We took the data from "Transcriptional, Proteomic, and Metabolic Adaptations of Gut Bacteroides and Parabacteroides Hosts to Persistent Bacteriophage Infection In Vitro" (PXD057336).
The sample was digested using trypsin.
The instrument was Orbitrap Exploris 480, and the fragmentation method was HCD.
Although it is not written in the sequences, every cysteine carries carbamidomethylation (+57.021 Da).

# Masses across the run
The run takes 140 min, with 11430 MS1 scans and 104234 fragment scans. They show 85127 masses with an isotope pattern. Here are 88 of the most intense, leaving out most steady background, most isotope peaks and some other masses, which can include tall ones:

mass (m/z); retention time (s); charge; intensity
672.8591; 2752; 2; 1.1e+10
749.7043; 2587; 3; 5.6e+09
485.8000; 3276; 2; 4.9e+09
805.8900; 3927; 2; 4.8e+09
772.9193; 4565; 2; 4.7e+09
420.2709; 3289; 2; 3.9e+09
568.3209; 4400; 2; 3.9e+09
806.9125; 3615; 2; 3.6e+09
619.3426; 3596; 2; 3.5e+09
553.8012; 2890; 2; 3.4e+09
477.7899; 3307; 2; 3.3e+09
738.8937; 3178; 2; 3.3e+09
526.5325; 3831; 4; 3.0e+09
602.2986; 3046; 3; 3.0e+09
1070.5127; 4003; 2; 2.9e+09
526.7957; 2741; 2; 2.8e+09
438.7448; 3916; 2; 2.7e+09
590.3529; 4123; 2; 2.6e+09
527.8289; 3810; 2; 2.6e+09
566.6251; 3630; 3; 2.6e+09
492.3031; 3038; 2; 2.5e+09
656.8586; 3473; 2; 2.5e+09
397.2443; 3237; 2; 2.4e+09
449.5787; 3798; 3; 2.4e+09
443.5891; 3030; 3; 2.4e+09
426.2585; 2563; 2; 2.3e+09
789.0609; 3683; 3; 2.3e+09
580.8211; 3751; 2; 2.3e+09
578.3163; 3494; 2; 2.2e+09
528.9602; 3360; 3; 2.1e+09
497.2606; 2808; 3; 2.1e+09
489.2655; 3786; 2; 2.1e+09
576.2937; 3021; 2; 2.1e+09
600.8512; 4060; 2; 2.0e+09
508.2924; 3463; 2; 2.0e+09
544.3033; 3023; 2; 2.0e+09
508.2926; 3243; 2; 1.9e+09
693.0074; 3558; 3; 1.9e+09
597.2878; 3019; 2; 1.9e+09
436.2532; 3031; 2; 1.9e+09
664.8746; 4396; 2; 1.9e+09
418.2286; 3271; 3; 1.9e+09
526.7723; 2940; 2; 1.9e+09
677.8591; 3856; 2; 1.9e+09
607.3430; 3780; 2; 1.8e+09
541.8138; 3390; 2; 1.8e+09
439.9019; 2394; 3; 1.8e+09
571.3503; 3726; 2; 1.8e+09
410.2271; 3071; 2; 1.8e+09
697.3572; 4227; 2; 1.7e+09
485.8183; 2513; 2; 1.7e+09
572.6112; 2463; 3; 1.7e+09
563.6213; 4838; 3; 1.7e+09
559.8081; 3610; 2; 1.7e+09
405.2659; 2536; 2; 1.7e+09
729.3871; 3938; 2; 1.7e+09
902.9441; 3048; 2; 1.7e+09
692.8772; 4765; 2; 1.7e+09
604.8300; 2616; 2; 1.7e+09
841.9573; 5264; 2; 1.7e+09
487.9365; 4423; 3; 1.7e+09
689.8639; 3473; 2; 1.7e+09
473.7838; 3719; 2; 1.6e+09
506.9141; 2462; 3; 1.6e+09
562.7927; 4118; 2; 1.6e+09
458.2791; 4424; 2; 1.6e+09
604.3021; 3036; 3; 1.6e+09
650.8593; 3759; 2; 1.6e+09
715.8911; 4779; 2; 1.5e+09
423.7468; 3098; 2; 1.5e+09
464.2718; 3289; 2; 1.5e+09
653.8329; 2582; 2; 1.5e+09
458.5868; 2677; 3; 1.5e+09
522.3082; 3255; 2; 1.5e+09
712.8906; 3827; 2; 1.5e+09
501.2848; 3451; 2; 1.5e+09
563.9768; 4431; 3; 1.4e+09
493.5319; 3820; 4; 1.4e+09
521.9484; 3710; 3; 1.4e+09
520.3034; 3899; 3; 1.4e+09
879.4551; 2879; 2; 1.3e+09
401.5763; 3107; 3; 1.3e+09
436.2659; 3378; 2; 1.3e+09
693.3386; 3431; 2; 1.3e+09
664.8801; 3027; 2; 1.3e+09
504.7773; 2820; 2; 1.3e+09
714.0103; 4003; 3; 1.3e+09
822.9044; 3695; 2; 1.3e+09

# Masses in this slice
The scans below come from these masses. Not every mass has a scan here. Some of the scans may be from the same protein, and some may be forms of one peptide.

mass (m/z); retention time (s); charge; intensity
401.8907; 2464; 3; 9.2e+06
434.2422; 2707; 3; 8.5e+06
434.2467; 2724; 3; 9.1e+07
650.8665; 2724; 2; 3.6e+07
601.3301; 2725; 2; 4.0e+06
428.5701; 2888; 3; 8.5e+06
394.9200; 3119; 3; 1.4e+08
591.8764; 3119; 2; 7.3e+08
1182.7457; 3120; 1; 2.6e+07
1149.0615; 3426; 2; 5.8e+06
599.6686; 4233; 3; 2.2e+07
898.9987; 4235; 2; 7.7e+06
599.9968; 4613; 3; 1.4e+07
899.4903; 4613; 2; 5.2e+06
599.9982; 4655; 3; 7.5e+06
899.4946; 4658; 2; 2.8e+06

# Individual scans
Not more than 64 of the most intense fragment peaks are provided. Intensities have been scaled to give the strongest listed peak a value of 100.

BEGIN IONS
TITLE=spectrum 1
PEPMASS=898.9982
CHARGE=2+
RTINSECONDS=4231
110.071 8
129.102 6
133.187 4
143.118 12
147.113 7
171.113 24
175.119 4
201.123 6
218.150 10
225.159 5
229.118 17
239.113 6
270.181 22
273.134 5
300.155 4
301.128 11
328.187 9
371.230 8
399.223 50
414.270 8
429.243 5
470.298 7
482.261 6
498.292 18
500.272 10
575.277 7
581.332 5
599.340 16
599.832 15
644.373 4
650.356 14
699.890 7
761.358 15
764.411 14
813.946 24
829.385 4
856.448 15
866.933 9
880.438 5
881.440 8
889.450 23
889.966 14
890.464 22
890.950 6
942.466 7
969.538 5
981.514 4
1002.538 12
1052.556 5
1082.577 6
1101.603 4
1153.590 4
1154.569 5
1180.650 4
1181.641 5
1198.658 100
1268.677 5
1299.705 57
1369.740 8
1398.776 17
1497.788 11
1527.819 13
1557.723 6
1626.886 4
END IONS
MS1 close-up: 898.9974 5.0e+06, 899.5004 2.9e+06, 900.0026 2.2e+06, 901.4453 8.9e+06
Fragment assignments: 129.10 [y1-H2O] | 143.12 [a2] | 147.11 [y1] | 171.11 [b2] | 201.12 [y2-NH3] | 218.15 [y2] | 229.12 [VE internal] | 270.18 [b3] | 328.19 [VVE internal] | 371.23 [a4] | 399.22 [b4] | 470.30 [a5] | 498.29 [b5] | 575.28 [y6] | 581.33 [b6-H2O] | 599.34 [b6] | 599.83 [y11^2+] | 650.36 [y12^2+] | 699.89 [y13^2+] | 761.36 [y7] | 764.41 [y14^2+] | 813.95 [y15^2+] | 889.45 [y8] | 1002.54 [y9] | 1101.60 [y10] | 1180.65 [y11-H2O] | 1198.66 [y11] | 1299.71 [y12] | 1398.78 [y13] | 1527.82 [y14] | 1626.89 [y15]
Likeliest peptide: AVVEVTPVLKWNGGEAK
Posterior probability: 0.99
Not ruled out: none in contention
Protein: Tetratricopeptide repeat protein (DWX27_16610, A0A412P5Y6, Bacteroides intestinalis)
Probable co-eluting peptide: HYQTGELIPDELVQR/2 at m/z 899.46, with 175.12 [y1] | 301.13 [b2] | 644.37 [y5] | 829.39 [b7] | 856.45 [y7] | 942.47 [b8] | 969.54 [y8] | 1268.68 [y11] | 1369.74 [y12] | 1497.79 [y13]

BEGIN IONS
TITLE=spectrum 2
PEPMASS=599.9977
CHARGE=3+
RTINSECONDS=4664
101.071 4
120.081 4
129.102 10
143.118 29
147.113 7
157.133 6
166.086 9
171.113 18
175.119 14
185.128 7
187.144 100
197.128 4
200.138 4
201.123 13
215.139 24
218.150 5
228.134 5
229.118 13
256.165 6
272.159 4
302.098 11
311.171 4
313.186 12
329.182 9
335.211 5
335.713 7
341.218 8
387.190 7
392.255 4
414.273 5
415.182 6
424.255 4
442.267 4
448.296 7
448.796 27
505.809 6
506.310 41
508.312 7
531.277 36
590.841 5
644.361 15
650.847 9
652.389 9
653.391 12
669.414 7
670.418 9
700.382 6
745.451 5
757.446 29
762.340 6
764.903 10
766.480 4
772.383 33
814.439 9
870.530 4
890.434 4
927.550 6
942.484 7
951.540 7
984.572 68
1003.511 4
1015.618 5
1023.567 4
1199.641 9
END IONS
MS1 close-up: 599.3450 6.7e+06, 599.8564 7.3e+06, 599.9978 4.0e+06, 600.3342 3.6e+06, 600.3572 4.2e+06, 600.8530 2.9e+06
Fragment assignments: 129.10 [y1-H2O] | 143.12 [a2] | 147.11 [y1] | 171.11 [b2] | 200.14 [y2-H2O] | 201.12 [y2-NH3] | 218.15 [y2] | 329.18 [y3-H2O] | 387.19 [y4-NH3] | 650.85 [y12^2+] | 700.38 [y13^2+] | 762.34 [y7] | 764.90 [y14^2+] | 814.44 [y15^2+] | 890.43 [y8] | 1003.51 [y9] | 1199.64 [y11]
Likeliest peptide: AVVEVTPVLKWDGGEAK
Posterior probability: 0.99
Not ruled out: none in contention
Protein: Tetratricopeptide repeat protein (DWX27_16610, A0A412P5Y6, Bacteroides intestinalis) (or a close relative)
Probable co-eluting peptide: TIGGIIIPDTAK/2 at m/z 599.86, with 215.14 [b2] | 272.16 [b3] | 442.27 [b5] | 531.28 [y5] | 644.36 [y6] | 757.45 [y7] | 870.53 [y8] | 927.55 [y9] | 984.57 [y10]

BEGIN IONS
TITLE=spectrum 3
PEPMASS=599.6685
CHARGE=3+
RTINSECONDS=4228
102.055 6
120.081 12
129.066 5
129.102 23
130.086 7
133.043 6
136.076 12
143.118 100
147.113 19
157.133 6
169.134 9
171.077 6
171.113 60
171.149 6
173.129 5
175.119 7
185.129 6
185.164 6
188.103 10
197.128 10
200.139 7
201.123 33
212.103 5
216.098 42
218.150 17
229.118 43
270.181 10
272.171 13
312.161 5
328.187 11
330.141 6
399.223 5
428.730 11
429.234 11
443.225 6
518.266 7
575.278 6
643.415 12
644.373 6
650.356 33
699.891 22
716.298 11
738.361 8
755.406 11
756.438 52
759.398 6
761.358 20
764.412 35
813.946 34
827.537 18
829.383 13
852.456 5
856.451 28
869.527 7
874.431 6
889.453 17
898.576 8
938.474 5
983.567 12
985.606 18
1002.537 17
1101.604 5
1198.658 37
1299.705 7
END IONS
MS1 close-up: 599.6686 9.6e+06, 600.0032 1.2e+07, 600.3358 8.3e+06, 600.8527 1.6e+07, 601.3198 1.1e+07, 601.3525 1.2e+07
Same neutral mass as scan 1, at another charge and at about the same time. Recurring here: scan 1's y9, y10, y11, y12, y12^2+, y13^2+, y14^2+ and y15^2+.
Fragment assignments: 102.06 [imm(E)] | 129.10 [y1-H2O] | 130.09 [y1-NH3] | 143.12 [a2] | 147.11 [y1] | 169.13 [PV-CO internal] | 171.11 [b2] | 197.13 [PV internal] | 200.14 [y2-H2O] | 201.12 [y2-NH3] | 218.15 [y2] | 229.12 [VE internal] | 270.18 [b3] | 328.19 [VVE internal] | 399.22 [b4] | 429.23 [VEVT internal] | 443.23 [y5-H2O] | 575.28 [y6] | 650.36 [y12^2+] | 699.89 [y13^2+] | 755.41 [y14-H2O^2+] | 761.36 [y7] | 764.41 [y14^2+] | 813.95 [y15^2+] | 889.45 [y8] | 1002.54 [y9] | 1101.60 [y10] | 1198.66 [y11] | 1299.71 [y12]
Likeliest peptide: AVVEVTPVLKWNGGEAK
Posterior probability: 0.99
Not ruled out: none in contention
Protein: Tetratricopeptide repeat protein (DWX27_16610, A0A412P5Y6, Bacteroides intestinalis)
Probable co-eluting peptide: HYQTGELIPDELVQR/3 at m/z 599.98, with 175.12 [y1] | 644.37 [y5] | 716.30 [b6] | 759.40 [y6] | 829.38 [b7] | 856.45 [y7]

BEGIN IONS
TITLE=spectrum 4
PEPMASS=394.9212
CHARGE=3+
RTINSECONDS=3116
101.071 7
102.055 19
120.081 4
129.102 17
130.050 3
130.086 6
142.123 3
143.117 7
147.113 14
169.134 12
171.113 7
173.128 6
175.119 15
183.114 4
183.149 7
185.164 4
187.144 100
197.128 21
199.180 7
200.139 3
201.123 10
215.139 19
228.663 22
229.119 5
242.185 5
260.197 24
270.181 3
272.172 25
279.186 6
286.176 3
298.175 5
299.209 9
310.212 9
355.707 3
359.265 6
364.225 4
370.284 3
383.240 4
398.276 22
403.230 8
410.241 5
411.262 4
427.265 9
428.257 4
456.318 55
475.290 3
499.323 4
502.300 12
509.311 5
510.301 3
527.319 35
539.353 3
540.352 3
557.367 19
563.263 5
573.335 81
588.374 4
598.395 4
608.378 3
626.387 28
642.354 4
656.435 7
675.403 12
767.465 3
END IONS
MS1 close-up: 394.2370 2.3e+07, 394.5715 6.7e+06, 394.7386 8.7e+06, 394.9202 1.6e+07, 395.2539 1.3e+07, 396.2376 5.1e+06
Fragment assignments: 102.06 [imm(E)] | 129.10 [y1-H2O] | 130.09 [y1-NH3] | 147.11 [y1] | 183.11 [b2-NH3] | 200.14 [b2] | 228.66 [y4^2+] | 242.19 [y2-H2O] | 260.20 [y2] | 270.18 [y5-H2O^2+] | 279.19 [y5^2+] | 298.18 [VTP internal] | 299.21 [b3] | 310.21 [PVL internal] | 355.71 [b7-NH3^2+] | 359.27 [y3] | 364.23 [b7^2+] | 370.28 [a4] | 398.28 [b4] | 411.26 [TPVL internal] | 456.32 [y4] | 499.32 [a5] | 509.31 [b5-H2O] | 527.32 [b5] | 539.35 [y5-H2O] | 557.37 [y5] | 598.40 [a6] | 608.38 [b6-H2O] | 626.39 [b6] | 656.44 [y6] | 767.47 [y7-H2O]
Likeliest peptide: KAVVEVTPVLK
Posterior probability: 0.99
Not ruled out: none in contention
Protein: Tetratricopeptide repeat protein (DWX27_16610, A0A412P5Y6, Bacteroides intestinalis)
Probable co-eluting peptide: TIAVLDR/2 at m/z 394.24, with 175.12 [y1] | 215.14 [b2] | 286.18 [b3] | 403.23 [y3] | 502.30 [y4] | 573.34 [y5]

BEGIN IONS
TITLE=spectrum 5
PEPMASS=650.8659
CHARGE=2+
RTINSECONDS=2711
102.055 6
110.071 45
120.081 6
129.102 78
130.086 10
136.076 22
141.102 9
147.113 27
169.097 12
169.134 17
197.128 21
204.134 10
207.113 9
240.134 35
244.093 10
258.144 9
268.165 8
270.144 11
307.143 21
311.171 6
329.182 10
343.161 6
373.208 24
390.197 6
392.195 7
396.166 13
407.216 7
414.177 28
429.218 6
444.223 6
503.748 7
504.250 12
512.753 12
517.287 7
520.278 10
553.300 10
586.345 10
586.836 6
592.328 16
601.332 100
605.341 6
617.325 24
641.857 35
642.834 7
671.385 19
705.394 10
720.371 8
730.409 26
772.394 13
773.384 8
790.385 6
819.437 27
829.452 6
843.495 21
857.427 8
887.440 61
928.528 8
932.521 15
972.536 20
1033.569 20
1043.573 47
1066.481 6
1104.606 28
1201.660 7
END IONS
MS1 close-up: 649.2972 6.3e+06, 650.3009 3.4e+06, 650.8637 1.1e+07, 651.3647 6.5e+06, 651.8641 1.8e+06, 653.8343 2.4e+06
Fragment assignments: 102.06 [imm(E)] | 120.08 [imm(F)] | 129.10 [y1-H2O] | 130.09 [y1-NH3] | 147.11 [y1] | 169.13 [a2] | 197.13 [b2] | 258.14 [y2-H2O] | 268.17 [b3] | 270.14 [PAT internal] | 373.21 [y3] | 517.29 [y9^2+] | 520.28 [y4] | 592.33 [y11-H2O^2+] | 601.33 [y11^2+] | 641.86 [parent-H2O^2+] | 705.39 [y6] | 819.44 [y7] | 928.53 [b9] | 932.52 [y8] | 1033.57 [y9] | 1104.61 [y10] | 1201.66 [y11]
Likeliest peptide: VPATINGKFPEK
Posterior probability: 0.99
Not ruled out: none in contention
Protein: Tetratricopeptide repeat protein (DWX27_16610, A0A412P5Y6, Bacteroides intestinalis)
Probable co-eluting peptide: EKAELILNGGEK/2 at m/z 650.86, with 329.18 [b3] | 390.20 [y4] | 617.33 [y6] | 730.41 [y7] | 843.50 [y8] | 972.54 [y9] | 1043.57 [y10]

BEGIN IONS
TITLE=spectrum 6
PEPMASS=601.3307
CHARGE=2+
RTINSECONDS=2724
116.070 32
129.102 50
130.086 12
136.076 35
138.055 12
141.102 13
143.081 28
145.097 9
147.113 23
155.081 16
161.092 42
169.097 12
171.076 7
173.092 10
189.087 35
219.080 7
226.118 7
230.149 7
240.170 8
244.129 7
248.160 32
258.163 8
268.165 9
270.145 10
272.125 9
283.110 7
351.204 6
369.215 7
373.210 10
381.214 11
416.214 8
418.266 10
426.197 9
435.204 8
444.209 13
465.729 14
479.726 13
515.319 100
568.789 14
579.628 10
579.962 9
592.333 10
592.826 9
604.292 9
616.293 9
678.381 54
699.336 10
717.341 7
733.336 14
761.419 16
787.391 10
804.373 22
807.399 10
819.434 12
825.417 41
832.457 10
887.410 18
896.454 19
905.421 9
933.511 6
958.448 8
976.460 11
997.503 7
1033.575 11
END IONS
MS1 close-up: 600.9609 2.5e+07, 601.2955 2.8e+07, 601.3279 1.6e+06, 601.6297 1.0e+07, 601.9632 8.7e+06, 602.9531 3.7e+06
Compared with scan 5, the neutral mass is about 99.07 Da lighter. The two peak together, so the shorter may have broken off the longer in the ion source. Shared peaks include that scan's y1, y3, y7 and y9. Moved by the same mass: that scan's b3 to 169.10 (b2 here).
Fragment assignments: 129.10 [y1-H2O] | 130.09 [y1-NH3] | 141.10 [a2] | 147.11 [y1] | 169.10 [b2] | 270.15 [b3] | 373.21 [y3] | 819.43 [y7] | 1033.58 [y9]
Likeliest peptide: PATINGKFPEK
Posterior probability: 0.50
Not ruled out: none in contention
Protein: Tetratricopeptide repeat protein (DWX27_16610, A0A412P5Y6, Bacteroides intestinalis), if the peptide is right

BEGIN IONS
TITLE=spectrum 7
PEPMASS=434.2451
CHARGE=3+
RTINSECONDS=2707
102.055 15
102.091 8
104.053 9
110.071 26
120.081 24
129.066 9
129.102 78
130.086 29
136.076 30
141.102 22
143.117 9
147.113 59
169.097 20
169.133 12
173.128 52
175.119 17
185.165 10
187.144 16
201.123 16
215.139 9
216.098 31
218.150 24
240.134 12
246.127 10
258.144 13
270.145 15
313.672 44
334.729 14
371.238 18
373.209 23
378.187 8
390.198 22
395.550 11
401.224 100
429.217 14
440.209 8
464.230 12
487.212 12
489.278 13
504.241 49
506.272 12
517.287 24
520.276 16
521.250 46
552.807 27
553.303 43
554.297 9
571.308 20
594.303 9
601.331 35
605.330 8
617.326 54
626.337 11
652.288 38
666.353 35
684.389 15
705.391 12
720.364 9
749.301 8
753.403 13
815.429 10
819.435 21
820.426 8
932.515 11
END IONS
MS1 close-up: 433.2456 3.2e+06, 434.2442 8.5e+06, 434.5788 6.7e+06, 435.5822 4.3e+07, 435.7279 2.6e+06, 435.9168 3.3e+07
The same neutral mass as scan 5, in a different charge state and at about the same time. Recurring here: scan 5's y1, y3, y4, y6, y7, y8, y9^2+ and y11^2+.
Fragment assignments: 102.06 [imm(E)] | 120.08 [imm(F)] | 129.10 [y1-H2O] | 130.09 [y1-NH3] | 147.11 [y1] | 169.13 [a2] | 258.14 [y2-H2O] | 270.15 [PAT internal] | 373.21 [y3] | 401.22 [y11^3+] | 517.29 [y9^2+] | 520.28 [y4] | 552.81 [y10^2+] | 601.33 [y11^2+] | 705.39 [y6] | 819.44 [y7] | 932.52 [y8]
Likeliest peptide: VPATINGKFPEK
Posterior probability: 0.99
Not ruled out: none in contention
Protein: Tetratricopeptide repeat protein (DWX27_16610, A0A412P5Y6, Bacteroides intestinalis)
Probable co-eluting peptide: EKAELILNGGEK/3 at m/z 434.24, with 390.20 [y4] | 504.24 [y5] | 571.31 [b5] | 617.33 [y6] | 684.39 [b6]

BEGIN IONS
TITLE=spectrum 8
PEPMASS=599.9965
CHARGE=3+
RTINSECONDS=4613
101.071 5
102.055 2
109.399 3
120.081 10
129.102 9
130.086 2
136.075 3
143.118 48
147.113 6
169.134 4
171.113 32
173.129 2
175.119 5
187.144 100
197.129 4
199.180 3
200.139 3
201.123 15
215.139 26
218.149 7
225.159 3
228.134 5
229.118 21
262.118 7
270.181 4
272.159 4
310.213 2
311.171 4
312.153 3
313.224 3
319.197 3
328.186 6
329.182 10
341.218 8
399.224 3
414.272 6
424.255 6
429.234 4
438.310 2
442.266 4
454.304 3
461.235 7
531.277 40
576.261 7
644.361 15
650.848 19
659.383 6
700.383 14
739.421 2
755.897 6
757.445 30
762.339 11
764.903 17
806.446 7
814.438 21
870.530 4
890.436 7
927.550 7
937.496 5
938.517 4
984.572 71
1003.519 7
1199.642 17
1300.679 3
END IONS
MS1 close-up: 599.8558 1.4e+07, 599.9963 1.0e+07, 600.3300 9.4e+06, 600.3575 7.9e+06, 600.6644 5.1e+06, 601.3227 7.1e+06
Same precursor as scan 2. Shared peaks include that scan's y7, y8, y9, y11, y12^2+, y13^2+, y14^2+ and y15^2+.
Fragment assignments: 102.06 [imm(E)] | 129.10 [y1-H2O] | 130.09 [y1-NH3] | 143.12 [a2] | 147.11 [y1] | 171.11 [b2] | 200.14 [y2-H2O] | 201.12 [y2-NH3] | 218.15 [y2] | 270.18 [b3] | 310.21 [PVL internal] | 328.19 [VVE internal] | 329.18 [y3-H2O] | 399.22 [b4] | 429.23 [VEVT internal] | 438.31 [PVLK internal] | 461.24 [y5] | 576.26 [y6] | 650.85 [y12^2+] | 700.38 [y13^2+] | 755.90 [y14-H2O^2+] | 762.34 [y7] | 764.90 [y14^2+] | 814.44 [y15^2+] | 890.44 [y8] | 1003.52 [y9] | 1199.64 [y11] | 1300.68 [y12]
Likeliest peptide: AVVEVTPVLKWDGGEAK
Posterior probability: 0.99
Not ruled out: none in contention
Protein: Tetratricopeptide repeat protein (DWX27_16610, A0A412P5Y6, Bacteroides intestinalis) (or a close relative)
Probable co-eluting peptide: TIGGIIIPDTAK/2 at m/z 599.86, with 215.14 [b2] | 272.16 [b3] | 319.20 [y3] | 442.27 [b5] | 531.28 [y5] | 644.36 [y6] | 757.45 [y7] | 870.53 [y8] | 927.55 [y9] | 984.57 [y10]

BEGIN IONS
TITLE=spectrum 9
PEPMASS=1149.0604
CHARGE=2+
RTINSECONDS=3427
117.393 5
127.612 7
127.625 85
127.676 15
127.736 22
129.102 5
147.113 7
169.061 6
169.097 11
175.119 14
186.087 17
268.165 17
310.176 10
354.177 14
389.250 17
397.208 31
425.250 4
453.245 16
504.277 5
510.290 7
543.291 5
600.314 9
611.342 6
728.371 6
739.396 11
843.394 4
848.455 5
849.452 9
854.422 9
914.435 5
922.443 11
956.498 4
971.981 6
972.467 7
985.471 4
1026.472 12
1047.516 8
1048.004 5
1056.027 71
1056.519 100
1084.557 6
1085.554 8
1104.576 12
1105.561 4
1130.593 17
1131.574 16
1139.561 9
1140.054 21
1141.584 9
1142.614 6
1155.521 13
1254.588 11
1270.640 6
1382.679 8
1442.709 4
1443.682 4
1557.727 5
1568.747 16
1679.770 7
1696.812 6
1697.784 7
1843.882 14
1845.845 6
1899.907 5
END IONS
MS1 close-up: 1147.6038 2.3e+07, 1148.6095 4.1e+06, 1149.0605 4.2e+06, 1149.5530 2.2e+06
Fragment assignments: 129.10 [y1-H2O] | 147.11 [y1] | 169.06 [b2-NH3] | 186.09 [b2] | 310.18 [y2] | 354.18 [b4] | 397.21 [y3] | 510.29 [y4] | 611.34 [y5] | 739.40 [y6] | 854.42 [y7] | 972.47 [y17^2+] | 985.47 [b19-H2O^2+] | 1047.52 [y19-H2O^2+] | 1048.00 [y19-NH3^2+] | 1056.52 [y19^2+] | 1140.05 [parent-H2O^2+] | 1443.68 [b14]
Likeliest peptide: GQPATFQGEKVEGNDQTISYK
Posterior probability: 0.90
Not ruled out: none in contention
Protein: a variant or close relative of Tetratricopeptide repeat protein (DWX27_16610, A0A412P5Y6, Bacteroides intestinalis)

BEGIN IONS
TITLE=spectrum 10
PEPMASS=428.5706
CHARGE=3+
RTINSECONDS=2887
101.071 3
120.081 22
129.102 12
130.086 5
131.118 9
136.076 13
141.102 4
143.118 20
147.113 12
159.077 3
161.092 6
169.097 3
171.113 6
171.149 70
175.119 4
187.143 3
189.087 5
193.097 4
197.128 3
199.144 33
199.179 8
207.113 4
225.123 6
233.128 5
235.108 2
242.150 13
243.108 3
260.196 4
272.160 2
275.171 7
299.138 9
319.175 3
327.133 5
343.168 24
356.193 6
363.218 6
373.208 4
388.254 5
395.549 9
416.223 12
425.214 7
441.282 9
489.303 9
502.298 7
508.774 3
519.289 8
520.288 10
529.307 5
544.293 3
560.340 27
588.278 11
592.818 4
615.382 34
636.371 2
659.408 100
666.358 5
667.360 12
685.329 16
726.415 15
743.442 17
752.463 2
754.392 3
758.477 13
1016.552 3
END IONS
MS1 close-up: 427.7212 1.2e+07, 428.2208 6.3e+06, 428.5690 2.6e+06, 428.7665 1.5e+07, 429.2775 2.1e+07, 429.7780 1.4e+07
Fragment assignments: 120.08 [imm(F)] | 129.10 [y1-H2O] | 130.09 [y1-NH3] | 147.11 [y1] | 197.13 [b2] | 373.21 [y3] | 395.55 [y11^3+] | 508.77 [y9^2+] | 544.29 [y10^2+] | 592.82 [y11^2+]
Likeliest peptide: VPATIN(-nh3)GKFPEK
Posterior probability: 0.35
Not ruled out: none in contention
Protein: Tetratricopeptide repeat protein (DWX27_16610, A0A412P5Y6, Bacteroides intestinalis), if the peptide is right

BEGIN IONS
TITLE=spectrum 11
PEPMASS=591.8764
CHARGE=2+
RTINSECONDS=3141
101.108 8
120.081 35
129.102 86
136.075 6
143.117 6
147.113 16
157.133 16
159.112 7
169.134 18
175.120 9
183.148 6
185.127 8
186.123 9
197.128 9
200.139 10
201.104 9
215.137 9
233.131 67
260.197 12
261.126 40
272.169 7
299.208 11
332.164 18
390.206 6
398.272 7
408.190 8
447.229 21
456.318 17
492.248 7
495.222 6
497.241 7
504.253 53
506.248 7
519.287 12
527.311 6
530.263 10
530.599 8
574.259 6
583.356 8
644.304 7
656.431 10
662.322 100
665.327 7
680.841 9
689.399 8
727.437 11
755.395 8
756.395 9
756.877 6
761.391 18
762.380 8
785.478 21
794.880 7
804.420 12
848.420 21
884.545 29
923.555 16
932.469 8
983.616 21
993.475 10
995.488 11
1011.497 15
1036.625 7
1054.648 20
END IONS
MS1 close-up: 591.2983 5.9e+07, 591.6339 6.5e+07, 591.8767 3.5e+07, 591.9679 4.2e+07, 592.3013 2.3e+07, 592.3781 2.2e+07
The same neutral mass as scan 4, in a different charge state and at about the same time. Recurring here: scan 4's b2, b3, b4, y1, y2, y4 and y6.
Fragment assignments: 101.11 [a1] | 129.10 [y1-H2O] | 147.11 [y1] | 200.14 [b2] | 260.20 [y2] | 299.21 [b3] | 398.27 [b4] | 456.32 [y4] | 583.36 [parent-NH3^2+] | 656.43 [y6] | 727.44 [b7] | 785.48 [y7] | 884.55 [y8] | 923.56 [b9] | 983.62 [y9] | 1054.65 [y10]
Likeliest peptide: KAVVEVTPVLK
Posterior probability: 0.99
Not ruled out: none in contention
Protein: Tetratricopeptide repeat protein (DWX27_16610, A0A412P5Y6, Bacteroides intestinalis)
Probable co-eluting peptide: M(ox)LAGKPYFSVASGGGTGR/3 at m/z 591.30, with 175.12 [y1] | 261.13 [b2] | 332.16 [b3] | 447.23 [y5] | 504.25 [y6] | 662.32 [y8] | 761.39 [y9] | 848.42 [y10] | 995.49 [y11] | 1011.50 [b9]

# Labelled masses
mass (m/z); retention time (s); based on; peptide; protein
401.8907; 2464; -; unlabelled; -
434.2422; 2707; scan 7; VPATINGKFPEK; Tetratricopeptide repeat protein (A0A412P5Y6)
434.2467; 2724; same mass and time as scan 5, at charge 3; VPATINGKFPEK; Tetratricopeptide repeat protein (A0A412P5Y6)
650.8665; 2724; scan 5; VPATINGKFPEK; Tetratricopeptide repeat protein (A0A412P5Y6)
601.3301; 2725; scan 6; PATINGKFPEK (uncertain); Tetratricopeptide repeat protein (A0A412P5Y6), if the peptide is right
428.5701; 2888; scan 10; VPATIN(-nh3)GKFPEK (only a guess); Tetratricopeptide repeat protein (A0A412P5Y6), if the peptide is right
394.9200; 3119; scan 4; KAVVEVTPVLK; Tetratricopeptide repeat protein (A0A412P5Y6)
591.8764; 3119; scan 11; KAVVEVTPVLK; Tetratricopeptide repeat protein (A0A412P5Y6)
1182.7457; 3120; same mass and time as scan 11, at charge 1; KAVVEVTPVLK; Tetratricopeptide repeat protein (A0A412P5Y6)
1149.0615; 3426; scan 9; GQPATFQGEKVEGNDQTISYK; a variant or close relative of Tetratricopeptide repeat protein (A0A412P5Y6)
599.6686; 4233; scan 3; AVVEVTPVLKWNGGEAK; Tetratricopeptide repeat protein (A0A412P5Y6)
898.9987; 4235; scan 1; AVVEVTPVLKWNGGEAK; Tetratricopeptide repeat protein (A0A412P5Y6)
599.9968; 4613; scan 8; AVVEVTPVLKWDGGEAK; Tetratricopeptide repeat protein (A0A412P5Y6) (or a close relative)
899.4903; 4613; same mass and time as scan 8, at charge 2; AVVEVTPVLKWDGGEAK; Tetratricopeptide repeat protein (A0A412P5Y6) (or a close relative)
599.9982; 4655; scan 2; AVVEVTPVLKWDGGEAK; Tetratricopeptide repeat protein (A0A412P5Y6) (or a close relative)
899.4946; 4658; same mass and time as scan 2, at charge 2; AVVEVTPVLKWDGGEAK; Tetratricopeptide repeat protein (A0A412P5Y6) (or a close relative)

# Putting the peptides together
- Scans 1, 2, 3, 4, 5, 7, 8, 9 and 11: 5 peptides of Tetratricopeptide repeat protein (DWX27_16610, A0A412P5Y6, Bacteroides intestinalis) or of its close relatives. Scans 6 and 10 may belong here too.